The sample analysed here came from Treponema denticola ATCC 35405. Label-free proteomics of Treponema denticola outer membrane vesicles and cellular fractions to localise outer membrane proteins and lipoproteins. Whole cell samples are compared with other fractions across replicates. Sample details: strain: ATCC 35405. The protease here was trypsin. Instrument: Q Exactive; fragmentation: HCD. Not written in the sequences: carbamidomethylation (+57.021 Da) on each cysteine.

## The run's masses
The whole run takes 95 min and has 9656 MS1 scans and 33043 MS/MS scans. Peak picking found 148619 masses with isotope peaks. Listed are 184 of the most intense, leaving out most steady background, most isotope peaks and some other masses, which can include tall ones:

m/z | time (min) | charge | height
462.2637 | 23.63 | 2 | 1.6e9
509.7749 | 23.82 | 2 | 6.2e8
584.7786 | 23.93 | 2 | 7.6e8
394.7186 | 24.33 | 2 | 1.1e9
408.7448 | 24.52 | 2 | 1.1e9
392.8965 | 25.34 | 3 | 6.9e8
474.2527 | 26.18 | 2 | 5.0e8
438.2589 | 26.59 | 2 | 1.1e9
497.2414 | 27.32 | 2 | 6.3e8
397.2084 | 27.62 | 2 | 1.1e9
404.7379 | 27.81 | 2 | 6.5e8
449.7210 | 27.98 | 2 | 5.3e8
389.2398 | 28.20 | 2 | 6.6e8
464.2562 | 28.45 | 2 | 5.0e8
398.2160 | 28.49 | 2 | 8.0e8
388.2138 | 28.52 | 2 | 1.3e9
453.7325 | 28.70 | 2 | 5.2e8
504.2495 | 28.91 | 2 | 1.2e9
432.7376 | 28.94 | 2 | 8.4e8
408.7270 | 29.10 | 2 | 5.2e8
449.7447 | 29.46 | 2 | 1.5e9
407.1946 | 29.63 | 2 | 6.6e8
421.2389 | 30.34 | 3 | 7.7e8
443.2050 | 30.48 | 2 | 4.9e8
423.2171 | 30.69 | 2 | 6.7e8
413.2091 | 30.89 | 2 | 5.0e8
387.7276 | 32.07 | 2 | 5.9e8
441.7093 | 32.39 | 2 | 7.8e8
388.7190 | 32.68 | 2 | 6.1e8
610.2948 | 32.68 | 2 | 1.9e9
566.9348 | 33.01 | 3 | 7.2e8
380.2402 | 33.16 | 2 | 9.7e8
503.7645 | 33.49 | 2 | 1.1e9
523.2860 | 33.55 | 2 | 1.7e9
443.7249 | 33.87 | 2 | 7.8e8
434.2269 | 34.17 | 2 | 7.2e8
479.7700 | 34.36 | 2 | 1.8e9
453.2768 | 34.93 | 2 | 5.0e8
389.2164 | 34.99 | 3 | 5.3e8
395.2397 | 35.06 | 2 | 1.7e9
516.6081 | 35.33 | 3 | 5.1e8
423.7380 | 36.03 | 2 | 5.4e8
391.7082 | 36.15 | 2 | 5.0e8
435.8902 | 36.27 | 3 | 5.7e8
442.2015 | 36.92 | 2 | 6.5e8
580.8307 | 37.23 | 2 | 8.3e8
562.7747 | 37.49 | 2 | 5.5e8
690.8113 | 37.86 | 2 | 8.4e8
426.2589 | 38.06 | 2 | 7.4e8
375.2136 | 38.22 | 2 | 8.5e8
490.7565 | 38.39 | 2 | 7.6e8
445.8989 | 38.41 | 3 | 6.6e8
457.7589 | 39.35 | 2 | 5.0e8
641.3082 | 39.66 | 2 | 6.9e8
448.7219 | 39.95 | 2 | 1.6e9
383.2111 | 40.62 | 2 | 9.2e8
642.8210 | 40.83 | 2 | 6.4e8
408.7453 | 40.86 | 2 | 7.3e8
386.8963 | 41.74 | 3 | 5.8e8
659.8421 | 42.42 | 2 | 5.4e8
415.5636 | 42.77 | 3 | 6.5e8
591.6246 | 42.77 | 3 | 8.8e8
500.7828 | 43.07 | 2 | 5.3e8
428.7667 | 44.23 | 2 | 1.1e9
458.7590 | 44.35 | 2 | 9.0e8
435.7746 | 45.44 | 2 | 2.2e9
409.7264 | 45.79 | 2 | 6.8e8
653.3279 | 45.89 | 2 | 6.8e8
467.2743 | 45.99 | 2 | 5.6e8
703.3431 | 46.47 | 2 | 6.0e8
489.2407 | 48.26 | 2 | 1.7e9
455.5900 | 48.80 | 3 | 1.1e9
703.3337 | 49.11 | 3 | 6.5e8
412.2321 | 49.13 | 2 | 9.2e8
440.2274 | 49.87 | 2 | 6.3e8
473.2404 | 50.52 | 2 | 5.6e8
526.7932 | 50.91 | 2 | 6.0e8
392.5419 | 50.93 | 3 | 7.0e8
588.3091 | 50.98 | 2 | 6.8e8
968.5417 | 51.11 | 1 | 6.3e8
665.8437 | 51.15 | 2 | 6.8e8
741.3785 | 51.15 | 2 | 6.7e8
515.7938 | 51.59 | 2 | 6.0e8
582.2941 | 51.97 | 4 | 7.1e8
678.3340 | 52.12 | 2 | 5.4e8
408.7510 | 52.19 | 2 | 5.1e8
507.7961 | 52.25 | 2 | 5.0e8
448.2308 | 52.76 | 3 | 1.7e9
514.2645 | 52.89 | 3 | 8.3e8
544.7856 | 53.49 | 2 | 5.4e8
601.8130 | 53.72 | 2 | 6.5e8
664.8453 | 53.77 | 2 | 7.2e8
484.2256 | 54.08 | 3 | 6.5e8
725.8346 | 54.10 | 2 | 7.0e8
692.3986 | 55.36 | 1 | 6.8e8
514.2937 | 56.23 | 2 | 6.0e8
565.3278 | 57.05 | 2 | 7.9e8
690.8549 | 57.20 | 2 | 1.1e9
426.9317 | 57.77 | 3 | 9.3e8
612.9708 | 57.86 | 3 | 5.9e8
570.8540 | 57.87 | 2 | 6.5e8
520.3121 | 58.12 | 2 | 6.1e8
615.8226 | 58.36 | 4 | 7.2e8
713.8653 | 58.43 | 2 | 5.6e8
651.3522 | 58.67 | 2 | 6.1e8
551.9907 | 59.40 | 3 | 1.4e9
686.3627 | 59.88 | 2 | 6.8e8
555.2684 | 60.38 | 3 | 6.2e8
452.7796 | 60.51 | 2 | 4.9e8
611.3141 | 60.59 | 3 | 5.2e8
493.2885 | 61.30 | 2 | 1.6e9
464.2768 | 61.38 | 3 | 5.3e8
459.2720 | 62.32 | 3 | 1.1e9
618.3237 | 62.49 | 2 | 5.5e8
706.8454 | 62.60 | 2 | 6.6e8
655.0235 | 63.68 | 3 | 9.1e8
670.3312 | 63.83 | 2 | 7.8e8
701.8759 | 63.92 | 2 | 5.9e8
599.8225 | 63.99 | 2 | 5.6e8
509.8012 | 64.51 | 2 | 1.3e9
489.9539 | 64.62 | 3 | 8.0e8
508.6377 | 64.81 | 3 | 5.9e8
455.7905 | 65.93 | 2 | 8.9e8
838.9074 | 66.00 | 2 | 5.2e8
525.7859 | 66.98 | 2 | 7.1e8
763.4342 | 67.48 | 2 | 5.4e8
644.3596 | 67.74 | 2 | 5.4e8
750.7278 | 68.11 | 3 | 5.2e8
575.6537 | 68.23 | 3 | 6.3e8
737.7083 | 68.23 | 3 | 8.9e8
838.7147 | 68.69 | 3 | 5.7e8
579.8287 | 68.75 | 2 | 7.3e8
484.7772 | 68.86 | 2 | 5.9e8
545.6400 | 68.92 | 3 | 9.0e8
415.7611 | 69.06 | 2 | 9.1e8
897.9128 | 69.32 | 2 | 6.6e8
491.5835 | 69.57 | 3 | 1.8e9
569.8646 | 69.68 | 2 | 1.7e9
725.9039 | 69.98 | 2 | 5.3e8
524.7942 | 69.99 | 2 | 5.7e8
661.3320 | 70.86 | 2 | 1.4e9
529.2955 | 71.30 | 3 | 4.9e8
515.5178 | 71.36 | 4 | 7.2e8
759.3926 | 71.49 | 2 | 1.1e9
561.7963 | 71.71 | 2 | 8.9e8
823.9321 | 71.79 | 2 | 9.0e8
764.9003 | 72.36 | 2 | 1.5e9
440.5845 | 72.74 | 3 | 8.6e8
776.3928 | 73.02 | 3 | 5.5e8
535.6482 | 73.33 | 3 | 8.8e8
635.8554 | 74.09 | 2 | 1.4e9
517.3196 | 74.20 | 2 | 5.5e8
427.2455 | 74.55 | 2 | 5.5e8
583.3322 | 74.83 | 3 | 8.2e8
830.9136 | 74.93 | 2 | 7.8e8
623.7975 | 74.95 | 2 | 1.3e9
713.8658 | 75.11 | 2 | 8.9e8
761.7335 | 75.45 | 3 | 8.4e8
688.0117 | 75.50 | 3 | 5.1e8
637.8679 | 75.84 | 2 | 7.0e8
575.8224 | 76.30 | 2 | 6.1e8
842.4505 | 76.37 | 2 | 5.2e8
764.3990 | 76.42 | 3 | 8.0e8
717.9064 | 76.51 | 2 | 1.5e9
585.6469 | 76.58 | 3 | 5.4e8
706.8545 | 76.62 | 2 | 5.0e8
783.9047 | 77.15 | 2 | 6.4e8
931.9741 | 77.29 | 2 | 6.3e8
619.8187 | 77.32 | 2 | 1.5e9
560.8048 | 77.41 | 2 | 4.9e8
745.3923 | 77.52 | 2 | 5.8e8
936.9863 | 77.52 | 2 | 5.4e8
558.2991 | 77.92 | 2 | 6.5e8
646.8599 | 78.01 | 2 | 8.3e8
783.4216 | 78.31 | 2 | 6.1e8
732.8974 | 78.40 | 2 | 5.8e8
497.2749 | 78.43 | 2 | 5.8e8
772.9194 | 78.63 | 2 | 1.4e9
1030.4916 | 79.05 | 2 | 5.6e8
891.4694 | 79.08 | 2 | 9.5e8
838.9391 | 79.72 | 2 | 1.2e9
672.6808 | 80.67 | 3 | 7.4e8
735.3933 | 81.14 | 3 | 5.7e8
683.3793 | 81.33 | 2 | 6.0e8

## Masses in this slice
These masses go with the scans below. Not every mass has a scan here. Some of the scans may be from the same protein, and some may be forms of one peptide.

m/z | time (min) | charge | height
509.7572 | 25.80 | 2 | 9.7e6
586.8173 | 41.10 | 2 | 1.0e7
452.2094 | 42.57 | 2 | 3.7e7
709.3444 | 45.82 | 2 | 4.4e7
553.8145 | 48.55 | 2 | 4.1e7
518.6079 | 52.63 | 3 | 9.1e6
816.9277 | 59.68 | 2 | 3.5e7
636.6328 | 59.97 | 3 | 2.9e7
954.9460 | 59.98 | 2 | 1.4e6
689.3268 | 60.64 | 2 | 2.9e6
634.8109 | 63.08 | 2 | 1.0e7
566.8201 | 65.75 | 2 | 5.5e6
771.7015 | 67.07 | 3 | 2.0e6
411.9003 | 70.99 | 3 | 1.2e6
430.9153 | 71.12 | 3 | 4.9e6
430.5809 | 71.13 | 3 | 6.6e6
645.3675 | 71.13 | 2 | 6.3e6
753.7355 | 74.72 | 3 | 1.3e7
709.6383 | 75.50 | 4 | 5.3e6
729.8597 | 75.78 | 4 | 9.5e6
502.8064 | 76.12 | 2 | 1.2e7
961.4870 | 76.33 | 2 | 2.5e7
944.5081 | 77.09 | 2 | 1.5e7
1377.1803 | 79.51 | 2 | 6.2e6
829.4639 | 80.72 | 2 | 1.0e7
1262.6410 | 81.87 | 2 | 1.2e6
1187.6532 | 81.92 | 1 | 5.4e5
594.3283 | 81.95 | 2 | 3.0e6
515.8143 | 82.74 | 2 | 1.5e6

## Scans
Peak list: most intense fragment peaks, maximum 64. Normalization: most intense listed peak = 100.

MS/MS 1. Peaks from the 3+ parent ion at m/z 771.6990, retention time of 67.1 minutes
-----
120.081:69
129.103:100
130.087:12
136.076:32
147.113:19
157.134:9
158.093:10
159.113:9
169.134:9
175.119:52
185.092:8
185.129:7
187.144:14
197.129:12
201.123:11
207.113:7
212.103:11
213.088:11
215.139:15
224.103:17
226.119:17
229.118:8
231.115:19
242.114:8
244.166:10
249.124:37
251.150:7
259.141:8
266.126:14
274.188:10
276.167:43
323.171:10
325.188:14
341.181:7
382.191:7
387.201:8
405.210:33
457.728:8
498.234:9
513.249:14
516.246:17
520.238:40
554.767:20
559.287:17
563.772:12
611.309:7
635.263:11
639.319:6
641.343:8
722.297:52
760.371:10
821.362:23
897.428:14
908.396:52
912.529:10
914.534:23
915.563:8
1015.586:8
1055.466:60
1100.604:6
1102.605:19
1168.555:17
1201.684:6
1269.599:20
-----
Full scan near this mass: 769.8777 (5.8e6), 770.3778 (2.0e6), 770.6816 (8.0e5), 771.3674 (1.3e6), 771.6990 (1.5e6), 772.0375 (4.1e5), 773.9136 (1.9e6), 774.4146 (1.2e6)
Ranking:
- EFKEMIHQTIFSVSDDETR as its M+1 isotope	95%
- EFKEMIHQ(deam)TIFSVSDDETR	5%
Source protein: Beta sliding clamp (dnaN, Q73R60)
Fragment assignments, assuming the first: {"120.081": "F immonium", "158.093": "y1-NH3+", "175.119": "y1+", "187.144": "internal TI-CO", "197.129": "internal TI-H2O", "215.139": "internal TI", "249.124": "a2+", "251.150": "internal IH", "259.141": "y2-NH3+", "266.126": "internal HQ", "276.167": "y2+", "382.191": "internal MIH", "387.201": "b3-H2O+", "405.210": "b3+", "513.249": "b8-H2O++", "516.246": "b4-H2O+", "520.238": "y4+", "563.772": "b9-H2O++", "635.263": "y5+", "722.297": "y6+", "760.371": "b6-H2O+", "821.362": "y7+", "897.428": "b7-H2O+", "908.396": "y8+", "1055.466": "y9+", "1168.555": "y10+", "1269.599": "y11+"}

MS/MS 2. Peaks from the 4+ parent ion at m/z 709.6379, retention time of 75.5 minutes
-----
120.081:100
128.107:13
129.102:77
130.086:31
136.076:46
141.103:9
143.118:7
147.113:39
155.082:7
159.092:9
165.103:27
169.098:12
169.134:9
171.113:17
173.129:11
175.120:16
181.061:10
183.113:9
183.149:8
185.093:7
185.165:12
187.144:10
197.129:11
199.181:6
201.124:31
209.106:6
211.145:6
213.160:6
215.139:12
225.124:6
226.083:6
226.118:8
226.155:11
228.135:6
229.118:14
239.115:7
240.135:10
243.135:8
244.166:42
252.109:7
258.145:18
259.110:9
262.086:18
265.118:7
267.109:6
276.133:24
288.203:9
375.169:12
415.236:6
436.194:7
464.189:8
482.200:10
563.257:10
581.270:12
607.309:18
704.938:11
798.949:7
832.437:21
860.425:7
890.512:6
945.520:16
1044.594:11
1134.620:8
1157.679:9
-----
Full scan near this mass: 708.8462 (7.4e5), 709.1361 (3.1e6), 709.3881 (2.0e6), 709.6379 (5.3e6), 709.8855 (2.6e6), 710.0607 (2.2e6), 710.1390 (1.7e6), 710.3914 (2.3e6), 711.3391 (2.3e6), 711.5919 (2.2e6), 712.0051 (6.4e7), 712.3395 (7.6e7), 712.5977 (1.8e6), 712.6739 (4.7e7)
Ranking:
- ENTHVITTVLEHNSVLRPLYQLEK as its M+2 isotope	60%
Source protein: cysteine desulfurase (TDE_0679, Q73PW6), if the peptide is right
Fragment assignments: {"129.102": "y1-H2O+", "130.086": "y1-NH3+", "136.076": "Y immonium", "147.113": "y1+", "226.083": "b2-H2O+", "258.145": "y2-H2O+", "464.189": "b4-H2O+", "482.200": "b4+", "563.257": "b5-H2O+", "581.270": "b5+", "798.949": "y13++"}

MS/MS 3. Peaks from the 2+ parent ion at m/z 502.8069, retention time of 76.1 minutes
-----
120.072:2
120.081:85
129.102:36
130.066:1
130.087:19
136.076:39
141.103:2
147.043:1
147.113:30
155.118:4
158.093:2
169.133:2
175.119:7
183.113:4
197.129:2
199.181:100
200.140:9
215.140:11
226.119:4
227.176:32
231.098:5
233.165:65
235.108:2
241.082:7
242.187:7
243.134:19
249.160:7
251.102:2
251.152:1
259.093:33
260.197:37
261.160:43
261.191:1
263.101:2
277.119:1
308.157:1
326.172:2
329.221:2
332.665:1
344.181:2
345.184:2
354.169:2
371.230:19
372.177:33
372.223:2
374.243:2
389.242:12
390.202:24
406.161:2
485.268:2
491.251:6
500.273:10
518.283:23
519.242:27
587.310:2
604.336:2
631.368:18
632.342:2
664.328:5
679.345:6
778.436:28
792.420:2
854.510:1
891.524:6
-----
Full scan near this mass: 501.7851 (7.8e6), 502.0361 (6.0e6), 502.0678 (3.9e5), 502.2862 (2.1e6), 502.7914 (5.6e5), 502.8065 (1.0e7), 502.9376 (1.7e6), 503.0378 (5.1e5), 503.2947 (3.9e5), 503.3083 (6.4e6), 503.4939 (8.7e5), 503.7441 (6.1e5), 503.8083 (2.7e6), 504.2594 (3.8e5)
Ranking:
- LLFIEEIK	99%
Source protein: cysteine desulfurase (TDE_0679, Q73PW6)
Fragment assignments: {"120.081": "F immonium", "129.102": "y1-H2O+", "130.087": "y1-NH3+", "147.113": "y1+", "199.181": "a2+", "215.140": "internal IE-CO", "227.176": "b2+", "231.098": "internal EE-CO", "233.165": "internal LF-CO", "241.082": "internal EE-H2O", "242.187": "y2-H2O+", "243.134": "internal IE", "259.093": "internal EE", "260.197": "y2+", "261.160": "internal LF", "354.169": "internal IEE-H2O", "371.230": "y3-H2O+", "372.177": "internal IEE", "374.243": "b3+", "389.242": "y3+", "390.202": "internal FIE", "500.273": "y4-H2O+", "518.283": "y4+", "631.368": "y5+", "778.436": "y6+", "891.524": "y7+"}

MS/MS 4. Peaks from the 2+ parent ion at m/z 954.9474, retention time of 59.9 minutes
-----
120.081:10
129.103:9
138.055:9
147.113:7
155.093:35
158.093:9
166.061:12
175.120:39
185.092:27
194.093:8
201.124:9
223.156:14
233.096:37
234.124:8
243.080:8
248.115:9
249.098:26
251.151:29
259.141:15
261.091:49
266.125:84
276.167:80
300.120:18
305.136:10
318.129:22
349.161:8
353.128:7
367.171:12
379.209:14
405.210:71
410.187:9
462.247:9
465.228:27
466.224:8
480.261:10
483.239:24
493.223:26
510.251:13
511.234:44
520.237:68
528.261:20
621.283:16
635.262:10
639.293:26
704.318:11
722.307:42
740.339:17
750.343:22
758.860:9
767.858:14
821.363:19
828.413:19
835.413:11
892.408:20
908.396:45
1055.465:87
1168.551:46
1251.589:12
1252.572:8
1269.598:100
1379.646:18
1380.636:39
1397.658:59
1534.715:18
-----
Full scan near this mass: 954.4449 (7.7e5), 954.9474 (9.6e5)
Ranking:
- EMIHQTIFSVSDDETR as its M+1 isotope	99%
Source protein: Beta sliding clamp (dnaN, Q73R60)
Fragment assignments: {"120.081": "F immonium", "158.093": "y1-NH3+", "175.120": "y1+", "223.156": "internal IH-CO", "233.096": "a2+", "243.080": "b2-H2O+", "251.151": "internal IH", "259.141": "y2-NH3+", "261.091": "b2+", "266.125": "internal HQ", "276.167": "y2+", "349.161": "internal HQT-H2O", "367.171": "internal HQT", "379.209": "internal IHQ", "405.210": "y3+", "480.261": "internal IHQT", "483.239": "a4+", "493.223": "b4-H2O+", "510.251": "internal MIHQ", "511.234": "b4+", "520.237": "y4+", "621.283": "b5-H2O+", "635.262": "y5+", "639.293": "b5+", "740.339": "b6+", "758.860": "y13-H2O++", "767.858": "y13++", "821.363": "y7+", "835.413": "b7-H2O+", "908.396": "y8+", "1055.465": "y9+", "1168.551": "y10+", "1251.589": "y11-H2O+", "1252.572": "y11-NH3+", "1269.598": "y11+", "1379.646": "y12-H2O+", "1380.636": "y12-NH3+", "1397.658": "y12+", "1534.715": "y13+"}

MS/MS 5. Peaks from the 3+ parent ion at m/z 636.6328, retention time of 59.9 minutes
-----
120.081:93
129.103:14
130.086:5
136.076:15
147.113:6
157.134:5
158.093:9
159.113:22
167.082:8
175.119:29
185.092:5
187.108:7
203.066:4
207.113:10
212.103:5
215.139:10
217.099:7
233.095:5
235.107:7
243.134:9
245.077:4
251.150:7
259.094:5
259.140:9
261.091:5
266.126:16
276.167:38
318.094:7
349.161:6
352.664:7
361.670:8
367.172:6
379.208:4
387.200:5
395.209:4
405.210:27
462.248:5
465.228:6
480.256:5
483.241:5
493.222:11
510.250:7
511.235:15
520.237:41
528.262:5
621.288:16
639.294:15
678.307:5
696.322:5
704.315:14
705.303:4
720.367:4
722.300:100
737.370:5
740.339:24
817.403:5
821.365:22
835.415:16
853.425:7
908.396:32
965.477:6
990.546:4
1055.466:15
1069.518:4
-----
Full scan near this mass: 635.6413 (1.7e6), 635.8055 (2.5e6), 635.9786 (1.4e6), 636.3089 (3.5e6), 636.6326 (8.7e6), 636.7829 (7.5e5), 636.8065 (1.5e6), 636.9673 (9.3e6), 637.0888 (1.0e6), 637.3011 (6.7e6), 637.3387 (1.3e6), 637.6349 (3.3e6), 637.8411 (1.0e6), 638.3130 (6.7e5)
Ranking:
- EMIHQTIFSVSDDETR	99%
Source protein: Beta sliding clamp (dnaN, Q73R60)
Fragment assignments: {"120.081": "F immonium", "158.093": "y1-NH3+", "159.113": "internal SV-CO", "175.119": "y1+", "187.108": "internal SV", "203.066": "internal SD", "207.113": "internal FS-CO", "215.139": "internal TI", "217.099": "internal FS-H2O", "233.095": "a2+", "235.107": "internal FS", "245.077": "internal DE", "251.150": "internal IH", "259.140": "y2-NH3+", "261.091": "b2+", "266.126": "internal HQ", "276.167": "y2+", "318.094": "internal SDD", "349.161": "internal HQT-H2O", "361.670": "b6-H2O++", "367.172": "internal HQT", "379.208": "internal IHQ", "387.200": "y3-H2O+", "405.210": "y3+", "480.256": "internal IHQT", "483.241": "a4+", "493.222": "b4-H2O+", "510.250": "internal MIHQ", "511.235": "b4+", "520.237": "y4+", "621.288": "b5-H2O+", "639.294": "b5+", "722.300": "y6+", "740.339": "b6+", "821.365": "y7+", "835.415": "b7-H2O+", "853.425": "b7+", "908.396": "y8+", "1055.466": "y9+", "1069.518": "b9-H2O+"}

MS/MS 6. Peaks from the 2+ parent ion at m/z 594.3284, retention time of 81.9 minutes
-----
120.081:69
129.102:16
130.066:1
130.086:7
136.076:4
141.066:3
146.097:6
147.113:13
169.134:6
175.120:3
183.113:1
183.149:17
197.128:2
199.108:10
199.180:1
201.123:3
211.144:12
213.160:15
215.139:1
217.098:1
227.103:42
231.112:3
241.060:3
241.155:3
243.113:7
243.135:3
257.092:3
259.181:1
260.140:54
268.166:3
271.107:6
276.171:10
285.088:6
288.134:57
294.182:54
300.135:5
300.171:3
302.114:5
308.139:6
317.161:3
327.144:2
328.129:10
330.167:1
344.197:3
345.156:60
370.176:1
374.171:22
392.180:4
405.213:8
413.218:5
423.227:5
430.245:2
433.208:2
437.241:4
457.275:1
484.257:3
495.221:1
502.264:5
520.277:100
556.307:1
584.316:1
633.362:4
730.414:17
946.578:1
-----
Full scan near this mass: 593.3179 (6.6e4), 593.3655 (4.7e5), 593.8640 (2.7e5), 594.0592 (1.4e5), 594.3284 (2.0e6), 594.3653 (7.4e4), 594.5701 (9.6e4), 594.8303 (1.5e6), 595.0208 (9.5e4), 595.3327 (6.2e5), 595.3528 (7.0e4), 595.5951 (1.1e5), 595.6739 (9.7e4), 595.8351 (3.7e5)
Ranking:
- (+26)-NFGIPIPEFK	85%
Source protein: Beta sliding clamp (dnaN, Q73R60)
Fragment assignments: {"120.081": "F immonium", "129.102": "y1-H2O+", "130.086": "y1-NH3+", "141.066": "b1+", "147.113": "y1+", "183.149": "internal IP-CO", "199.108": "internal PE-CO", "211.144": "internal IP", "227.103": "internal PE", "260.140": "a2+", "268.166": "internal GIP", "271.107": "b2-NH3+", "276.171": "y2-H2O+", "288.134": "b2+", "294.182": "y2+", "317.161": "a3+", "327.144": "b3-H2O+", "328.129": "b3-NH3+", "345.156": "b3+", "374.171": "internal PEF", "405.213": "y3-H2O+", "423.227": "y3+", "437.241": "internal PIPE", "502.264": "y4-H2O+", "520.277": "y4+", "633.362": "y5+", "730.414": "y6+"}

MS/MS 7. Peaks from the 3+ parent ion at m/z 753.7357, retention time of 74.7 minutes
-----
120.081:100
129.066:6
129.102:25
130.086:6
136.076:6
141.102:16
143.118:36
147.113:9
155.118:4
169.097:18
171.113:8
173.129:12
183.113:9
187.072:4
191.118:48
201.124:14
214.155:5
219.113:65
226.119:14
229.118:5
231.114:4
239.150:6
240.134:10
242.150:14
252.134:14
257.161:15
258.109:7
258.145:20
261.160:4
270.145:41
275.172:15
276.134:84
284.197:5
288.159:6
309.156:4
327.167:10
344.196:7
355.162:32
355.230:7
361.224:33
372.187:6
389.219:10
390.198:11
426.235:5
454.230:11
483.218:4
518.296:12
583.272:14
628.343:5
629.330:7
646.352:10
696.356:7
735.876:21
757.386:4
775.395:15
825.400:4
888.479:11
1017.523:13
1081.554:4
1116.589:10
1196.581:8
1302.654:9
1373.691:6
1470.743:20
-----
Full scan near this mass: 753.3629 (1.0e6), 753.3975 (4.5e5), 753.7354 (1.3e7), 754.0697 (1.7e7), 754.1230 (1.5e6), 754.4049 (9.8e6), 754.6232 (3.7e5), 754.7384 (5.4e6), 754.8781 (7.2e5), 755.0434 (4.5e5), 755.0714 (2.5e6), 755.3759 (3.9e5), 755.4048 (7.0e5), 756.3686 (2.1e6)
Ranking:
- FAGILSSLPAGEVEIEQKDQK	99%
Source protein: Beta sliding clamp (dnaN, Q73R60)
Fragment assignments: {"120.081": "F immonium", "129.066": "internal AG", "129.102": "y1-H2O+", "130.086": "y1-NH3+", "141.102": "internal PA-CO", "143.118": "internal GI-CO", "147.113": "y1+", "169.097": "internal PA", "171.113": "internal GI", "173.129": "internal LS-CO", "183.113": "internal LS-H2O", "187.072": "internal GE", "191.118": "a2+", "201.124": "internal LS", "219.113": "b2+", "226.119": "internal PAG", "229.118": "internal EV", "242.150": "internal AGI", "257.161": "y2-H2O+", "258.109": "internal EQ", "258.145": "y2-NH3+", "275.172": "y2+", "276.134": "b3+", "284.197": "internal GIL", "355.162": "internal PAGE", "361.224": "a4+", "372.187": "y3-H2O+", "389.219": "b4+", "390.198": "y3+", "454.230": "internal PAGEV", "518.296": "y4+", "583.272": "internal PAGEVE", "628.343": "y5-H2O+", "629.330": "y5-NH3+", "646.352": "y5+", "735.876": "y13++", "757.386": "y6-H2O+", "775.395": "y6+", "888.479": "y7+", "1017.523": "y8+", "1116.589": "y9+", "1302.654": "y11+", "1373.691": "y12+", "1470.743": "y13+"}

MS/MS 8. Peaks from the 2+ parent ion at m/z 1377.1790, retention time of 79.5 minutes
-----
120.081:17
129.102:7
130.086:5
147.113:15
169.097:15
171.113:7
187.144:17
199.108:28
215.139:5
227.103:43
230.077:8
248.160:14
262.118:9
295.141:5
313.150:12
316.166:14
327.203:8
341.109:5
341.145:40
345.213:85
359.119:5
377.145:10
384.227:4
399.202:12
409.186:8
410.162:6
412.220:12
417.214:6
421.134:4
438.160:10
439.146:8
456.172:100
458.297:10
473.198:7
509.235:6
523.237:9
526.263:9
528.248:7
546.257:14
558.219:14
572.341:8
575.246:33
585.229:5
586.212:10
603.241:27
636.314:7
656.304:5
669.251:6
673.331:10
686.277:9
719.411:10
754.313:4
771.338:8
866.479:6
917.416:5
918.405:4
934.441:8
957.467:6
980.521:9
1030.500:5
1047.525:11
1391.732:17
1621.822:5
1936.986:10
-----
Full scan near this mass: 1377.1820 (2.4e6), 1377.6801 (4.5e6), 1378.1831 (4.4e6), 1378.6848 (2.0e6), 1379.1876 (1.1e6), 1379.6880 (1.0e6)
Ranking:
- TIPENDFPAFTEPTNVNFFNIPTK	99%
Source protein: Beta sliding clamp (dnaN, Q73R60)
Fragment assignments: {"120.081": "F immonium", "129.102": "y1-H2O+", "130.086": "y1-NH3+", "147.113": "y1+", "187.144": "a2+", "215.139": "b2+", "248.160": "y2+", "295.141": "internal PTN-H2O", "313.150": "internal PTN", "316.166": "internal FPA", "327.203": "y3-H2O+", "341.109": "internal END-H2O", "341.145": "internal PEN", "345.213": "y3+", "359.119": "internal END", "377.145": "internal NDF", "409.186": "internal NFF", "412.220": "internal PTNV", "417.214": "internal PAFT", "456.172": "internal PEND", "458.297": "y4+", "526.263": "internal PTNVN", "546.257": "internal PAFTE", "572.341": "y5+", "603.241": "internal PENDF", "673.331": "internal PTNVNF", "719.411": "y6+", "866.479": "y7+", "980.521": "y8+", "1391.732": "y12+", "1621.822": "y14+", "1936.986": "y17+"}

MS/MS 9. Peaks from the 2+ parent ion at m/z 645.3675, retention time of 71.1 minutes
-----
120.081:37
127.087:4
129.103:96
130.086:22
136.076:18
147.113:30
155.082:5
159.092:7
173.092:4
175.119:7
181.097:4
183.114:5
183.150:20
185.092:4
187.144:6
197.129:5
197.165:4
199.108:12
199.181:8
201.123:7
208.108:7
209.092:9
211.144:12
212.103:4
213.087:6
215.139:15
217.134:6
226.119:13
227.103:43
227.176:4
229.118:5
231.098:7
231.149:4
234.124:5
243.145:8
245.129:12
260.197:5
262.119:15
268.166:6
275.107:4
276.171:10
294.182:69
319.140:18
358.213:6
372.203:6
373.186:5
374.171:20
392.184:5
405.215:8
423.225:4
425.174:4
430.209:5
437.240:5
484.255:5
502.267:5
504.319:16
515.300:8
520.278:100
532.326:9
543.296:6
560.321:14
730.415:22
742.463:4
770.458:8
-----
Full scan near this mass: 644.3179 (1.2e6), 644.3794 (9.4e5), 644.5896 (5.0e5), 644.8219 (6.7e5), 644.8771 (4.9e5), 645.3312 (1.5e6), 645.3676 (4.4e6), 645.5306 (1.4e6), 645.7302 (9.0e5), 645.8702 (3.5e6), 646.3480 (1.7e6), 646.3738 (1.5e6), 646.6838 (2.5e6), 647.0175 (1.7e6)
Compared with scan 6, the neutral mass is about 102.08 Da heavier. The peaks in common include that scan's y1+, y2+, y3+, y4+ and y6+. Shifted by that mass: scan 6's b1+ to 243.145 (b2+ here).
Ranking:
- KNFGIPIPEFK	99%
Source protein: Beta sliding clamp (dnaN, Q73R60)
Fragment assignments: {"120.081": "F immonium", "129.103": "y1-H2O+", "130.086": "y1-NH3+", "147.113": "y1+", "183.150": "internal IP-CO", "199.108": "internal PE-CO", "209.092": "internal PE-H2O", "211.144": "internal IP", "226.119": "b2-NH3+", "227.103": "internal PE", "234.124": "internal NF-CO", "243.145": "b2+", "262.119": "internal NF", "268.166": "internal GIP", "276.171": "y2-H2O+", "294.182": "y2+", "319.140": "internal NFG", "372.203": "b3-H2O+", "373.186": "b3-NH3+", "374.171": "internal PEF", "405.215": "y3-H2O+", "423.225": "y3+", "430.209": "b4-NH3+", "437.240": "internal PIPE", "502.267": "y4-H2O+", "520.278": "y4+", "532.326": "a5+", "543.296": "b5-NH3+", "560.321": "b5+", "730.415": "y6+", "742.463": "a7+", "770.458": "b7+"}

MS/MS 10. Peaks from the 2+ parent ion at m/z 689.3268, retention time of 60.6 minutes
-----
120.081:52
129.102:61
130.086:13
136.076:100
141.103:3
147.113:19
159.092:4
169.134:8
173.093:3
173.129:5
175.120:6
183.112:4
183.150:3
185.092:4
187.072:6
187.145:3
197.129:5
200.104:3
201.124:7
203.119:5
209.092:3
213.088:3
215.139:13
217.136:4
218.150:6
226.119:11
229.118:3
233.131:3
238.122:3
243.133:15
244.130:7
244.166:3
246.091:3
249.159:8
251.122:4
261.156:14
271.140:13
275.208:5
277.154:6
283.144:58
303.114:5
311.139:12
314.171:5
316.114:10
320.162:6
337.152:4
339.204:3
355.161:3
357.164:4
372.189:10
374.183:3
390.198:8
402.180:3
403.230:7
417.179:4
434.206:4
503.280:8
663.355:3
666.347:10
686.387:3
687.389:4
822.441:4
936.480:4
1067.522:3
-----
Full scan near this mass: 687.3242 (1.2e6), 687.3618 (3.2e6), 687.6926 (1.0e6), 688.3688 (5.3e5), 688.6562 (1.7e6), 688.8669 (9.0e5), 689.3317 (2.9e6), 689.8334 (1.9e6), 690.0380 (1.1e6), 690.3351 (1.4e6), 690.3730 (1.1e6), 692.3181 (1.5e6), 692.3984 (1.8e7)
Ranking:
- YFMNGVYIENK	99%
Source protein: Beta sliding clamp (dnaN, Q73R60)
Fragment assignments: {"120.081": "F immonium", "129.102": "y1-H2O+", "130.086": "y1-NH3+", "136.076": "Y immonium", "147.113": "y1+", "215.139": "internal IE-CO", "243.133": "internal IE", "244.130": "y2-NH3+", "246.091": "internal MN", "249.159": "internal YI-CO", "261.156": "y2+", "271.140": "internal NGV", "277.154": "internal YI", "283.144": "a2+", "303.114": "internal MNG", "311.139": "b2+", "320.162": "internal GVY", "372.189": "y3-H2O+", "390.198": "y3+", "402.180": "internal MNGV", "434.206": "internal NGVY", "503.280": "y4+", "666.347": "y5+", "822.441": "y7+", "936.480": "y8+", "1067.522": "y9+"}

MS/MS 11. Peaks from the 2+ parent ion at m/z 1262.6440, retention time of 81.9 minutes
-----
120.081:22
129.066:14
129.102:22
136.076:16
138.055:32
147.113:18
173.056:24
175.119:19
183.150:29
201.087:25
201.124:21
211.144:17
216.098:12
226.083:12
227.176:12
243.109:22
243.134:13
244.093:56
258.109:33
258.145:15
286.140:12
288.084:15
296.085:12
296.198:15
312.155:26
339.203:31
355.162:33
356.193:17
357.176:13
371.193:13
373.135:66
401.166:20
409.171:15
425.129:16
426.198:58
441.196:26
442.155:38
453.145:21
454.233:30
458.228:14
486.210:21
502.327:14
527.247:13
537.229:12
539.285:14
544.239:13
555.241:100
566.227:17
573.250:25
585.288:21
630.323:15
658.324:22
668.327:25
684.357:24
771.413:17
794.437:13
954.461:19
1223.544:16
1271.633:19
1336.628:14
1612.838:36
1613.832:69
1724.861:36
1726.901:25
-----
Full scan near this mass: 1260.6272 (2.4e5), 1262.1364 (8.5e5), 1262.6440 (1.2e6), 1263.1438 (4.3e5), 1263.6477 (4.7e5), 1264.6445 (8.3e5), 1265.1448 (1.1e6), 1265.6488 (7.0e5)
Ranking:
- DGAELSIIPIQDGFLCYELIEK as its M+1 isotope	99%
Source protein: cysteine desulfurase (TDE_0679, Q73PW6)
Fragment assignments: {"120.081": "F immonium", "129.102": "y1-H2O+", "136.076": "Y immonium", "147.113": "y1+", "173.056": "b2+", "216.098": "a3+", "226.083": "b3-H2O+", "244.093": "b3+", "258.109": "internal GAE", "258.145": "y2-H2O+", "339.203": "internal PIQ", "357.176": "internal IQD", "371.193": "internal GAEL", "373.135": "b4+", "453.145": "internal CYE", "454.233": "internal PIQD", "502.327": "y4+", "555.241": "b6-H2O+", "566.227": "internal LCYE", "573.250": "b6+", "658.324": "internal PIQDGF", "668.327": "b7-H2O+", "794.437": "y6+", "954.461": "y7+", "1271.633": "y10+", "1724.861": "y14+"}

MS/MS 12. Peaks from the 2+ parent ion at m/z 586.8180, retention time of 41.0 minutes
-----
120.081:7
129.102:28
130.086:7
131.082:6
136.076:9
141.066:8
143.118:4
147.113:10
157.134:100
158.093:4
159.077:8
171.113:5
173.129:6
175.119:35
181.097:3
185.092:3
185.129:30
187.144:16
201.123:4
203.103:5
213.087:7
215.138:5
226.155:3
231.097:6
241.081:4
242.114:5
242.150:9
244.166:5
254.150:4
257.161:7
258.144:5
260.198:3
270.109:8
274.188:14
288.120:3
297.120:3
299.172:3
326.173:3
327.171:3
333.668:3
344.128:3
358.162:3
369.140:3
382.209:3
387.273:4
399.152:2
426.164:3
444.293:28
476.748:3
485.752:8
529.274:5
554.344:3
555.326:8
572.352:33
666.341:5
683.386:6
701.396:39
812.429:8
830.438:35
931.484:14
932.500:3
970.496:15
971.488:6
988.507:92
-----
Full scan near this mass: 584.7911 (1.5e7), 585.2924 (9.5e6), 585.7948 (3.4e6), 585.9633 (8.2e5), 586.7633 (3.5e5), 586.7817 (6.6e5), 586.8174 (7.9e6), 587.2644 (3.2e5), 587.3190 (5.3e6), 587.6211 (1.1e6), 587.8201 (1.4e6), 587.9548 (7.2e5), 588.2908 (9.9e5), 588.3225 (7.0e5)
Ranking:
- ALGTEEQGIVR	99%
Source protein: cysteine desulfurase (TDE_0679, Q73PW6)
Fragment assignments: {"131.082": "internal GT-CO", "141.066": "internal GT-H2O", "143.118": "internal LG-CO", "157.134": "a2+", "158.093": "y1-NH3+", "159.077": "internal GT", "171.113": "internal LG", "175.119": "y1+", "185.129": "b2+", "203.103": "internal TE-CO", "213.087": "internal TE-H2O", "231.097": "internal TE", "242.150": "b3+", "257.161": "y2-NH3+", "270.109": "internal GTE-H2O", "274.188": "y2+", "288.120": "internal GTE", "299.172": "internal QGI", "387.273": "y3+", "444.293": "y4+", "485.752": "y9-H2O++", "555.326": "y5-NH3+", "572.352": "y5+", "683.386": "y6-H2O+", "701.396": "y6+", "812.429": "y7-H2O+", "830.438": "y7+", "931.484": "y8+", "970.496": "y9-H2O+", "971.488": "y9-NH3+", "988.507": "y9+"}

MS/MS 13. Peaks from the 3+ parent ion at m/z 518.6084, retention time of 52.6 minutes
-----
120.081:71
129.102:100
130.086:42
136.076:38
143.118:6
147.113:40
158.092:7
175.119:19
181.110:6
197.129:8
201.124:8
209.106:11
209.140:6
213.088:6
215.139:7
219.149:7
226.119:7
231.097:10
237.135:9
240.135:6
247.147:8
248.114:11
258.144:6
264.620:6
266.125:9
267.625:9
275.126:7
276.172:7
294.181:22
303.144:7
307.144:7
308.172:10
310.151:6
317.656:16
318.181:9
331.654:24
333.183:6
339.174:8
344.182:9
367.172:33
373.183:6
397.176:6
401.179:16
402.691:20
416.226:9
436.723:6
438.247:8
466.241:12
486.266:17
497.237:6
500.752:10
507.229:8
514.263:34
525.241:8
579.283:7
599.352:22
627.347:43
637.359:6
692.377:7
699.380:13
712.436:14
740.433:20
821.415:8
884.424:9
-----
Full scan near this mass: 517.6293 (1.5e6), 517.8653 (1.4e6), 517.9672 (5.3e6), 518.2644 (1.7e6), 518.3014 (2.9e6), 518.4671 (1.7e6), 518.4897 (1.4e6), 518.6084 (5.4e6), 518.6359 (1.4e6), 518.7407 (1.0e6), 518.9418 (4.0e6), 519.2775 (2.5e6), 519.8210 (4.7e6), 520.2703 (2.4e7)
Ranking:
- GAHSTAHAALTELFK	99%
Source protein: cysteine desulfurase (TDE_0679, Q73PW6)
Fragment assignments: {"120.081": "F immonium", "129.102": "y1-H2O+", "130.086": "y1-NH3+", "147.113": "y1+", "248.114": "b3-H2O+", "266.125": "b3+", "276.172": "y2-H2O+", "294.181": "y2+", "310.151": "internal TAH", "331.654": "b7++", "344.182": "internal LTE", "367.172": "b8++", "402.691": "b9++", "438.247": "y8-NH3++", "500.752": "b11-H2O++", "507.229": "b6-H2O+", "525.241": "b6+", "637.359": "y5+"}
Apparently also in the isolation window: DREIILLGTAHVSK, 3+, precursor 517.97. Ions: b3+ 401.179, b4+ 514.263, b5+ 627.347, y7+ 699.380, b6+ 740.433

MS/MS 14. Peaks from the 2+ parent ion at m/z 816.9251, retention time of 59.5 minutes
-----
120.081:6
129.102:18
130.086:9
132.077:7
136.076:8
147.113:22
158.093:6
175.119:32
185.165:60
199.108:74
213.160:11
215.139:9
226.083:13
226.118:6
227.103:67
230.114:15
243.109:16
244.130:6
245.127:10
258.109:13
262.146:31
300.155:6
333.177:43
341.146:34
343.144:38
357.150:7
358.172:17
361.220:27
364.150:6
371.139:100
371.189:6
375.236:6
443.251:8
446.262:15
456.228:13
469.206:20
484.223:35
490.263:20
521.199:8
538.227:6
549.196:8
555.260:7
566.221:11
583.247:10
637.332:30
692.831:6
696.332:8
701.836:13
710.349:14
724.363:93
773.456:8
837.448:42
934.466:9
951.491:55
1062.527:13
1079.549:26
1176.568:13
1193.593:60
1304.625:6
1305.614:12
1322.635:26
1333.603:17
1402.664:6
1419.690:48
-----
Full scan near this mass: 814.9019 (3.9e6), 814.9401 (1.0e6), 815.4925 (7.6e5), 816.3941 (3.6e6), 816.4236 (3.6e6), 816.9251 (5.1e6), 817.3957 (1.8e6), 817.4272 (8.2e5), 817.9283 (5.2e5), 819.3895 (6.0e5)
Ranking:
- VIPENQNLSFEVSR as its M+1 isotope	99%
Source protein: Beta sliding clamp (dnaN, Q73R60)
Fragment assignments: {"120.081": "F immonium", "158.093": "y1-NH3+", "175.119": "y1+", "185.165": "a2+", "199.108": "internal PE-CO", "213.160": "b2+", "227.103": "internal PE", "243.109": "internal NQ", "245.127": "y2-NH3+", "341.146": "internal PEN", "357.150": "internal NQN", "361.220": "y3+", "364.150": "internal SFE", "469.206": "internal PENQ", "490.263": "y4+", "583.247": "internal PENQN", "637.332": "y5+", "696.332": "internal PENQNL", "701.836": "y12-NH3++", "710.349": "y12++", "724.363": "y6+", "837.448": "y7+", "934.466": "y8-NH3+", "951.491": "y8+", "1062.527": "y9-NH3+", "1079.549": "y9+", "1176.568": "y10-NH3+", "1193.593": "y10+", "1304.625": "y11-H2O+", "1305.614": "y11-NH3+", "1322.635": "y11+", "1402.664": "y12-NH3+", "1419.690": "y12+"}

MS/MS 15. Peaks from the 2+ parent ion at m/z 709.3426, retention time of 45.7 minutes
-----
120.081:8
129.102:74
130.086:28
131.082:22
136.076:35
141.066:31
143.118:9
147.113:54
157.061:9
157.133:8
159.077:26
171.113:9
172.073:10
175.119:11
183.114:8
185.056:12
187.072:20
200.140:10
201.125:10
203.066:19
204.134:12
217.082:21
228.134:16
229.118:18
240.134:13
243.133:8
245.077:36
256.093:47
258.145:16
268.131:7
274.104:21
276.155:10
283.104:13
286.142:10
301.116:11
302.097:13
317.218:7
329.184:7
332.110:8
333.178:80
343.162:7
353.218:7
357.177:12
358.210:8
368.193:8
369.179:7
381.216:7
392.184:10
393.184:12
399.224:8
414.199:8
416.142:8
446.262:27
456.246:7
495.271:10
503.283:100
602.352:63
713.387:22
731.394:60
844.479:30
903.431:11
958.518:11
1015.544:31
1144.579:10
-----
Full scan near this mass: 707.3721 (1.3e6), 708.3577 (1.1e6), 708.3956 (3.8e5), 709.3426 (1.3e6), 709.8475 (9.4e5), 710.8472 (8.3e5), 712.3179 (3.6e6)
Ranking:
- ASDEGNIEVGIGEK	99%
Source protein: Beta sliding clamp (dnaN, Q73R60)
Fragment assignments: {"129.102": "y1-H2O+", "130.086": "y1-NH3+", "131.082": "a2+", "141.066": "b2-H2O+", "143.118": "internal GI-CO", "147.113": "y1+", "159.077": "b2+", "171.113": "internal GI", "172.073": "internal GN", "185.056": "internal SD-H2O", "187.072": "internal EG", "200.140": "internal NI-CO", "201.125": "internal EV-CO", "203.066": "internal SD", "217.082": "internal DE-CO", "228.134": "internal NI", "229.118": "internal EV", "243.133": "internal IE", "245.077": "internal DE", "256.093": "b3-H2O+", "258.145": "y2-H2O+", "268.131": "internal EVG-H2O", "274.104": "b3+", "276.155": "y2+", "283.104": "internal EGN-H2O", "286.142": "internal EVG", "301.116": "internal EGN", "302.097": "internal DEG", "332.110": "internal SDE", "333.178": "y3+", "357.177": "internal NIE", "399.224": "internal IEVG", "414.199": "internal EGNI", "416.142": "internal DEGN", "446.262": "y4+", "456.246": "internal NIEV", "503.283": "y5+", "602.352": "y6+", "713.387": "y7-H2O+", "731.394": "y7+", "844.479": "y8+", "958.518": "y9+", "1015.544": "y10+", "1144.579": "y11+"}

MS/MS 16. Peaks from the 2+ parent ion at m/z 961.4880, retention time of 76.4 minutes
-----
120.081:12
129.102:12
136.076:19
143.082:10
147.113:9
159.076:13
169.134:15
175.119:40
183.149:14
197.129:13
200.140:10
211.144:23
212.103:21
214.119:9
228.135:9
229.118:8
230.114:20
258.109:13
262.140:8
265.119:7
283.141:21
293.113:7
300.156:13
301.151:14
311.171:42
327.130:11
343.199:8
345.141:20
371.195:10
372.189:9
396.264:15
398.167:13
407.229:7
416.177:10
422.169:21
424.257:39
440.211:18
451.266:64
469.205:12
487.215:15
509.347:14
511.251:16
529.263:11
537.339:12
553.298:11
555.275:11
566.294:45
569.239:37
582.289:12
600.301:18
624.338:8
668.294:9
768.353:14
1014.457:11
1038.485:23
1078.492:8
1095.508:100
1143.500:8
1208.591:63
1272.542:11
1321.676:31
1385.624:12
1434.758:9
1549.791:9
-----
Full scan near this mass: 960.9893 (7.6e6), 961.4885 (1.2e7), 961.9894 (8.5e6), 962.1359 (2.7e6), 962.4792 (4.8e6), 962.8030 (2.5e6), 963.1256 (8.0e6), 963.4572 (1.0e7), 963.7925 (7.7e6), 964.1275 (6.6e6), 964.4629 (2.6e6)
Ranking:
- IPVNIIEEGSTTVFCDK	99%
Source protein: Beta sliding clamp (dnaN, Q73R60)
Fragment assignments: {"120.081": "F immonium", "129.102": "y1-H2O+", "147.113": "y1+", "183.149": "a2+", "211.144": "b2+", "262.140": "y2+", "407.229": "b4-NH3+", "422.169": "y3+", "424.257": "b4+", "509.347": "a5+", "537.339": "b5+", "569.239": "y4+", "1014.457": "y9+", "1143.500": "y10+", "1272.542": "y11+", "1385.624": "y12+"}
Apparently also in the isolation window: AASAADLLIGGNVSDDYIR, 2+, precursor 960.99. Ions: b2+ 143.082, y1+ 175.119, b3+ 230.114, b4+ 301.151, b5+ 372.189, y3+ 451.266, b6+ 487.215, y4+ 566.294, b7+ 600.301, y6+ 768.353, y9+ 1038.485, y10+ 1095.508, y11+ 1208.591, y12+ 1321.676, y13+ 1434.758, y14+ 1549.791

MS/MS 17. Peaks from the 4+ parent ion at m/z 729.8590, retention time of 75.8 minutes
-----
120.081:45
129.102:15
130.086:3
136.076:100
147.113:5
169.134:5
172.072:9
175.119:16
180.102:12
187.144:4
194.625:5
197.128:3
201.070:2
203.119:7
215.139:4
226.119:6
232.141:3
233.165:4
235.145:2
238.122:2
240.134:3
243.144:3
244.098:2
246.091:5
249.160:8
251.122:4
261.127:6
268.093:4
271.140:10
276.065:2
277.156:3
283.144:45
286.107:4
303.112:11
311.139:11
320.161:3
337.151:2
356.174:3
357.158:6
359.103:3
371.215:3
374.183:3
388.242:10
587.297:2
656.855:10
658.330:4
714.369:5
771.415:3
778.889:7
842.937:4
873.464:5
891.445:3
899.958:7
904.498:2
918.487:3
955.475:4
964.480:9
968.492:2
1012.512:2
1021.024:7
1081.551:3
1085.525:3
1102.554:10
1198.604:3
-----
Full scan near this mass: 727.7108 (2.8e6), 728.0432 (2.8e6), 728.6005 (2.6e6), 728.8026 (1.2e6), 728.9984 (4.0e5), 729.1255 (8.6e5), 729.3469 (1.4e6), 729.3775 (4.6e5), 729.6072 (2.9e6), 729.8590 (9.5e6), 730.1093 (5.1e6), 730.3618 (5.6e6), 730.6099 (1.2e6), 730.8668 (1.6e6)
Ranking:
- YFMNGVYIENKEDTLYFIATDGRR as its M+1 isotope	85%
Source protein: Beta sliding clamp (dnaN, Q73R60)
Fragment assignments: {"120.081": "F immonium", "130.086": "y3+++", "136.076": "Y immonium", "172.072": "internal NG", "175.119": "y1+", "187.144": "internal TL-CO", "194.625": "y3++", "197.128": "internal TL-H2O", "215.139": "internal TL", "243.144": "internal NK", "246.091": "internal MN", "249.160": "internal YI-CO", "271.140": "internal NGV", "277.156": "internal YI", "283.144": "a2+", "303.112": "internal MNG", "311.139": "b2+", "320.161": "internal GVY", "371.215": "y3-NH3+", "388.242": "y3+", "656.855": "y11++", "658.330": "y6-NH3+", "714.369": "y12++", "771.415": "y7-NH3+", "778.889": "y13++", "842.937": "y14++", "891.445": "y15-NH3++", "899.958": "y15++", "918.487": "y8-NH3+", "955.475": "y16-H2O++", "964.480": "y16++", "1012.512": "y17-NH3++", "1021.024": "y17++", "1081.551": "y9-NH3+", "1102.554": "y18++"}

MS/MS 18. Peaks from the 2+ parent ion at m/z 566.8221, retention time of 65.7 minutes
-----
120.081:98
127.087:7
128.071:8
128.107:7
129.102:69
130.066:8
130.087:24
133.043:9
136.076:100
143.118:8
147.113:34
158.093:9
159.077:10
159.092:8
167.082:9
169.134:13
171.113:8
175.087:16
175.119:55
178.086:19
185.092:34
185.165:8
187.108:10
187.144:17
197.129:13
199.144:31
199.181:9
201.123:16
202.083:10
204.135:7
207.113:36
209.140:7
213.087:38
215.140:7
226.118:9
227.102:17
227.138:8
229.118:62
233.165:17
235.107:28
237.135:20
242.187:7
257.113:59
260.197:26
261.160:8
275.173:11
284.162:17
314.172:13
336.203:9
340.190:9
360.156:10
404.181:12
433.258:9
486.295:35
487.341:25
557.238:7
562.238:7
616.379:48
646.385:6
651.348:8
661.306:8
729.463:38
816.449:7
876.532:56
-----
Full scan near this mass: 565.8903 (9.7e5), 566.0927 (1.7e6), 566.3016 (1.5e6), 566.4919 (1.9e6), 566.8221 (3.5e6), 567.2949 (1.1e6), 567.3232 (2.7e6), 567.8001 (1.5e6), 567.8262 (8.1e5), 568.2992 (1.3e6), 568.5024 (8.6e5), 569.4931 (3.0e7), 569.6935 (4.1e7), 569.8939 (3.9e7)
Ranking:
- (+26)-TEFIEALKR	75%
Source protein: Beta sliding clamp (dnaN, Q73R60), if the peptide is right
Fragment assignments: {"120.081": "F immonium", "128.071": "b1+", "158.093": "y1-NH3+", "175.119": "y1+", "229.118": "a2+", "257.113": "b2+", "314.172": "internal IEA", "404.181": "b3+", "487.341": "y4+", "616.379": "y5+", "729.463": "y6+", "876.532": "y7+"}

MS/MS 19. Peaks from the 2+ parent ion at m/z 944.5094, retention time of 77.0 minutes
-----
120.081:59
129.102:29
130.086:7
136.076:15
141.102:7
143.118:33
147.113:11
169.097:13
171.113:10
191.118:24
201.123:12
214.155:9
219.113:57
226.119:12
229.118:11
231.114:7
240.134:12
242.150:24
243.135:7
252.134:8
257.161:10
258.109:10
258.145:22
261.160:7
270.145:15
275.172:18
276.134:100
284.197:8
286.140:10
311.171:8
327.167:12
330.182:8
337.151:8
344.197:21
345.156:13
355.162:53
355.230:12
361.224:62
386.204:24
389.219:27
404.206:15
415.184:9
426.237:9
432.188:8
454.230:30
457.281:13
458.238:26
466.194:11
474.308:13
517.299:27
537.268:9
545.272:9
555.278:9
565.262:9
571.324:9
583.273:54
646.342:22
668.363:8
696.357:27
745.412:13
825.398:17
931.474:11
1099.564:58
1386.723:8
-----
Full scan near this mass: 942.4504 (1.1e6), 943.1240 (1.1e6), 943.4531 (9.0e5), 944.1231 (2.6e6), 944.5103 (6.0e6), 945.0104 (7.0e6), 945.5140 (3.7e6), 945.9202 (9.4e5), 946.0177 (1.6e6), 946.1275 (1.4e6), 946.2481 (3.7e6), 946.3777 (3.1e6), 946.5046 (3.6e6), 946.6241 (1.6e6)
Compared with scan 7, the neutral mass is about 371.18 Da lighter. The peaks in common include that scan's b2+, b3+, b4+, y1+ and y2+. Moved by the same mass: that scan's y7+ to 517.299 (y4+ here), y8+ to 646.342 (y5+ here), y9+ to 745.412 (y6+ here), y11+ to 931.474 (y8+ here), y13+ to 1099.564 (y10+ here).
Ranking:
- FAGILSSLPAGEVEIEQK	99%
Source protein: Beta sliding clamp (dnaN, Q73R60)
Fragment assignments: {"120.081": "F immonium", "129.102": "y1-H2O+", "130.086": "y1-NH3+", "141.102": "internal PA-CO", "143.118": "internal GI-CO", "147.113": "y1+", "169.097": "internal PA", "171.113": "internal GI", "191.118": "a2+", "201.123": "internal LS", "219.113": "b2+", "226.119": "internal PAG", "229.118": "internal EV", "242.150": "internal AGI", "243.135": "internal EI", "257.161": "y2-H2O+", "258.109": "internal EQ", "258.145": "y2-NH3+", "275.172": "y2+", "276.134": "b3+", "284.197": "internal GIL", "286.140": "internal GEV", "355.162": "internal PAGE", "361.224": "a4+", "386.204": "y3-H2O+", "389.219": "b4+", "415.184": "internal GEVE", "454.230": "internal PAGEV", "517.299": "y4+", "571.324": "b6-H2O+", "583.273": "internal PAGEVE", "646.342": "y5+", "745.412": "y6+", "931.474": "y8+", "1099.564": "y10+", "1386.723": "y13+"}

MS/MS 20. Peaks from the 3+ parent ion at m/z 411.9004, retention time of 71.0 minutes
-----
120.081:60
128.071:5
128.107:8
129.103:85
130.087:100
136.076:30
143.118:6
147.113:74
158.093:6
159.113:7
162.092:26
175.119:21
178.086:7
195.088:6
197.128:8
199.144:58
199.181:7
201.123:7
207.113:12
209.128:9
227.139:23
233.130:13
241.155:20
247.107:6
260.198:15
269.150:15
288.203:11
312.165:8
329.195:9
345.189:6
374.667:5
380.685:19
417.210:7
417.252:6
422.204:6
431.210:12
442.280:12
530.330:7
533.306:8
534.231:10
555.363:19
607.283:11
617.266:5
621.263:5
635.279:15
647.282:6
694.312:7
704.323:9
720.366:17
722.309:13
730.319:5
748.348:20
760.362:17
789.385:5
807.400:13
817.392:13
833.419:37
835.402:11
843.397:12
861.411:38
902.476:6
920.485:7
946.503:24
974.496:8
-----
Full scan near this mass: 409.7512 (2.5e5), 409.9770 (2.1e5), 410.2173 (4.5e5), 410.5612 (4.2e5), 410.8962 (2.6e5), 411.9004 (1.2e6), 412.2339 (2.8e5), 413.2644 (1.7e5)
Ranking:
- (+26)-ISFDRDTLLK	75%
Source protein: Beta sliding clamp (dnaN, Q73R60), if the peptide is right
Fragment assignments: {"120.081": "F immonium", "129.103": "y1-H2O+", "130.087": "y1-NH3+", "147.113": "y1+", "199.144": "a2+", "209.128": "b2-H2O+", "227.139": "b2+", "260.198": "y2+", "380.685": "b6++", "422.204": "b7-H2O++", "431.210": "b7++", "534.231": "internal FDRD", "760.362": "b6+", "833.419": "a7+", "843.397": "b7-H2O+", "861.411": "b7+", "946.503": "a8+", "974.496": "b8+"}

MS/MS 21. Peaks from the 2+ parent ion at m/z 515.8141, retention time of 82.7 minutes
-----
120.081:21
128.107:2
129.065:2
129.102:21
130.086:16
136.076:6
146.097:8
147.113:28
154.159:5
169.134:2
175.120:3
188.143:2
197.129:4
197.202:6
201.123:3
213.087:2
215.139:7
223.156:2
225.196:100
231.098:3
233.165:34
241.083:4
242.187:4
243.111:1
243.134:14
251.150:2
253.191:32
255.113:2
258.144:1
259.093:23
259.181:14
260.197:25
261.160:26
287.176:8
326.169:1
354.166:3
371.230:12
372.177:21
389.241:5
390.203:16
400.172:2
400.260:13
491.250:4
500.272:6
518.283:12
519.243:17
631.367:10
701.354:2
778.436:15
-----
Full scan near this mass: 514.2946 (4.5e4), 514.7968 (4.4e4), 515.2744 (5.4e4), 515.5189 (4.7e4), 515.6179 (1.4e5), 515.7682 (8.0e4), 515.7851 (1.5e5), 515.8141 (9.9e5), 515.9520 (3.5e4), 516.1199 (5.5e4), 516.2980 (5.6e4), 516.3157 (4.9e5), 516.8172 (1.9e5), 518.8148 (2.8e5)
Relative to scan 3, this peptide measures about 26.01 Da heavier. The peaks in common include scan 3's y1+, y2+, y3+, y4+, y5+ and y6+. Shifted by that mass: that scan's b2+ to 253.191, b3+ to 400.260.
Ranking:
- (+26)-LLFIEEIK	90%
Source protein: cysteine desulfurase (TDE_0679, Q73PW6)
Fragment assignments: {"120.081": "F immonium", "129.102": "y1-H2O+", "130.086": "y1-NH3+", "147.113": "y1+", "215.139": "internal IE-CO", "225.196": "a2+", "231.098": "internal EE-CO", "233.165": "internal LF-CO", "241.083": "internal EE-H2O", "242.187": "y2-H2O+", "243.134": "internal IE", "253.191": "b2+", "259.093": "internal EE", "260.197": "y2+", "261.160": "internal LF", "354.166": "internal IEE-H2O", "371.230": "y3-H2O+", "372.177": "internal IEE", "389.241": "y3+", "390.203": "internal FIE", "400.260": "b3+", "500.272": "y4-H2O+", "518.283": "y4+", "519.243": "internal FIEE", "631.367": "y5+", "778.436": "y6+"}

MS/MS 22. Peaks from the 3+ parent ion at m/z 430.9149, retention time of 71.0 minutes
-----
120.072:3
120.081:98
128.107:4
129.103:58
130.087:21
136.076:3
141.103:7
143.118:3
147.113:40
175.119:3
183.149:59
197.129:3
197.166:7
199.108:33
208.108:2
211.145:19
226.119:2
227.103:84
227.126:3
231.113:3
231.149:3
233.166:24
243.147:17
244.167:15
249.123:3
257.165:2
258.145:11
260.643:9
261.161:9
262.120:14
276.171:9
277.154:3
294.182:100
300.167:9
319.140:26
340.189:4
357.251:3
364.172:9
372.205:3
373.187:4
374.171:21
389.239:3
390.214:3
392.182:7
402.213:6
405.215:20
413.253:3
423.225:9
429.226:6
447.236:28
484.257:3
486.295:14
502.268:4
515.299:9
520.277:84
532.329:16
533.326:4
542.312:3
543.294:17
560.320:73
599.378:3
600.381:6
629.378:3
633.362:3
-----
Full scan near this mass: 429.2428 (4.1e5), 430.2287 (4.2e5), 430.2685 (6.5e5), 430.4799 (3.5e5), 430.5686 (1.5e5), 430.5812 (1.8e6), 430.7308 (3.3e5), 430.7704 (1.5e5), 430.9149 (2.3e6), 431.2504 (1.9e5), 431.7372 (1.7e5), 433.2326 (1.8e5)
Ranking:
- KNFGIPIPEFK as its M+1 isotope	99%
Source protein: Beta sliding clamp (dnaN, Q73R60)
Fragment assignments: {"120.081": "F immonium", "129.103": "y1-H2O+", "130.087": "y1-NH3+", "147.113": "y1+", "183.149": "internal IP-CO", "199.108": "internal PE-CO", "211.145": "internal IP", "226.119": "b2-NH3+", "227.103": "internal PE", "243.147": "b2+", "260.643": "y4++", "262.120": "internal NF", "276.171": "y2-H2O+", "277.154": "y2-NH3+", "294.182": "y2+", "319.140": "internal NFG", "340.189": "internal IPE", "372.205": "b3-H2O+", "373.187": "b3-NH3+", "374.171": "internal PEF", "390.214": "b3+", "405.215": "y3-H2O+", "423.225": "y3+", "429.226": "b4-H2O+", "447.236": "b4+", "502.268": "y4-H2O+", "520.277": "y4+", "532.329": "a5+", "542.312": "b5-H2O+", "543.294": "b5-NH3+", "560.320": "b5+", "633.362": "y5+"}

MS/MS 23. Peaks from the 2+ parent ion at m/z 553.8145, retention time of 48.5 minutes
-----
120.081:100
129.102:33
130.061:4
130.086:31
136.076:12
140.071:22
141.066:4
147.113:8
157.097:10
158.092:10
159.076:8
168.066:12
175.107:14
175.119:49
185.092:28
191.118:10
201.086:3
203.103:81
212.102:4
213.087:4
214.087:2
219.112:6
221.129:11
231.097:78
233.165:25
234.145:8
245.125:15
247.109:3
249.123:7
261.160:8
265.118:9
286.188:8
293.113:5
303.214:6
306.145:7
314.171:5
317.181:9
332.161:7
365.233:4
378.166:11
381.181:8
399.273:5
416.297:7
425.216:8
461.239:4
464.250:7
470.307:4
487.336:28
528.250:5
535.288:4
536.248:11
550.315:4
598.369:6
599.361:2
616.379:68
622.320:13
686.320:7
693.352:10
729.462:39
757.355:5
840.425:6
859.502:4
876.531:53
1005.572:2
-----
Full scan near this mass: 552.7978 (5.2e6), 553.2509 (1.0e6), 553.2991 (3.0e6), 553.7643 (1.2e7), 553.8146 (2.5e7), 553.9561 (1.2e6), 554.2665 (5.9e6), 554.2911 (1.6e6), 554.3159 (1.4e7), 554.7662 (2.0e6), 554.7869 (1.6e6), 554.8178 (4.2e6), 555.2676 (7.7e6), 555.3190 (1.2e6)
Ranking:
- TEFIEALKR	99%
Source protein: Beta sliding clamp (dnaN, Q73R60)
Fragment assignments: {"120.081": "F immonium", "158.092": "y1-NH3+", "175.119": "y1+", "201.086": "internal EA", "203.103": "a2+", "213.087": "b2-H2O+", "231.097": "b2+", "233.165": "internal FI-CO", "261.160": "internal FI", "286.188": "y2-NH3+", "303.214": "y2+", "314.171": "internal IEA", "365.233": "y6++", "378.166": "b3+", "399.273": "y3-NH3+", "416.297": "y3+", "461.239": "internal FIEA", "470.307": "y4-NH3+", "487.336": "y4+", "598.369": "y5-H2O+", "616.379": "y5+", "729.462": "y6+", "859.502": "y7-NH3+", "876.531": "y7+", "1005.572": "y8+"}

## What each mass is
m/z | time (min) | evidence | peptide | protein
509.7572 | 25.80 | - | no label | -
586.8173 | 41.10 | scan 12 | ALGTEEQGIVR | cysteine desulfurase (Q73PW6)
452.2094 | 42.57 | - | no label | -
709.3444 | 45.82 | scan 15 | ASDEGNIEVGIGEK | dnaN
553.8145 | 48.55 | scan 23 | TEFIEALKR | dnaN
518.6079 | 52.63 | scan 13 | GAHSTAHAALTELFK | cysteine desulfurase (Q73PW6)
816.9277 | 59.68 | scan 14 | VIPENQNLSFEVSR as its M+1 isotope | dnaN
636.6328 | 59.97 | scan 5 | EMIHQTIFSVSDDETR | dnaN
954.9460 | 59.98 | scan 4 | EMIHQTIFSVSDDETR as its M+1 isotope | dnaN
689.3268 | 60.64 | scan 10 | YFMNGVYIENK | dnaN
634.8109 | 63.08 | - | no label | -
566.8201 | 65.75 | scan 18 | (+26)-TEFIEALKR (uncertain) | dnaN, if the peptide is right
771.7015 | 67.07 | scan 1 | EFKEMIHQTIFSVSDDETR as its M+1 isotope | dnaN
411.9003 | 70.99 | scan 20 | (+26)-ISFDRDTLLK (uncertain) | dnaN, if the peptide is right
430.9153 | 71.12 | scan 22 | KNFGIPIPEFK as its M+1 isotope | dnaN
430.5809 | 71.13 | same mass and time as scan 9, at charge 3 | KNFGIPIPEFK | dnaN
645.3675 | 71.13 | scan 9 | KNFGIPIPEFK | dnaN
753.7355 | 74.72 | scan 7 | FAGILSSLPAGEVEIEQKDQK | dnaN
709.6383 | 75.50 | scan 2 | ENTHVITTVLEHNSVLRPLYQLEK as its M+2 isotope (uncertain) | cysteine desulfurase (Q73PW6), if the peptide is right
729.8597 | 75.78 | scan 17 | YFMNGVYIENKEDTLYFIATDGRR as its M+1 isotope | dnaN
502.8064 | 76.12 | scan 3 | LLFIEEIK | cysteine desulfurase (Q73PW6)
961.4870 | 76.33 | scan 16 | IPVNIIEEGSTTVFCDK | dnaN
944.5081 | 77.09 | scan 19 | FAGILSSLPAGEVEIEQK | dnaN
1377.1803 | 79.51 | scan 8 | TIPENDFPAFTEPTNVNFFNIPTK | dnaN
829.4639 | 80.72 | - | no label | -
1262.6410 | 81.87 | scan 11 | DGAELSIIPIQDGFLCYELIEK as its M+1 isotope | cysteine desulfurase (Q73PW6)
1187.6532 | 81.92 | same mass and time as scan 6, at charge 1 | (+26)-NFGIPIPEFK | dnaN
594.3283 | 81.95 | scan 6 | (+26)-NFGIPIPEFK | dnaN
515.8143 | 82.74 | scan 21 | (+26)-LLFIEEIK | cysteine desulfurase (Q73PW6)

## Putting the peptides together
- Scans 1, 4, 5, 6, 7, 8, 9, 10, 14, 15, 16, 17, 19, 22 and 23: 13 peptides of Beta sliding clamp (dnaN, Q73R60). These scans cover residues 57-94, 110-176, 182-192, 208-221 and 247-269 of its 367 residues. Scans 18 and 20 may belong here too.
- Scans 3, 11, 12, 13 and 21: 4 peptides of cysteine desulfurase (TDE_0679, Q73PW6). These scans cover residues 36-50, 113-134, 282-289 and 346-356 of its 382 residues. Scan 2 may belong here too.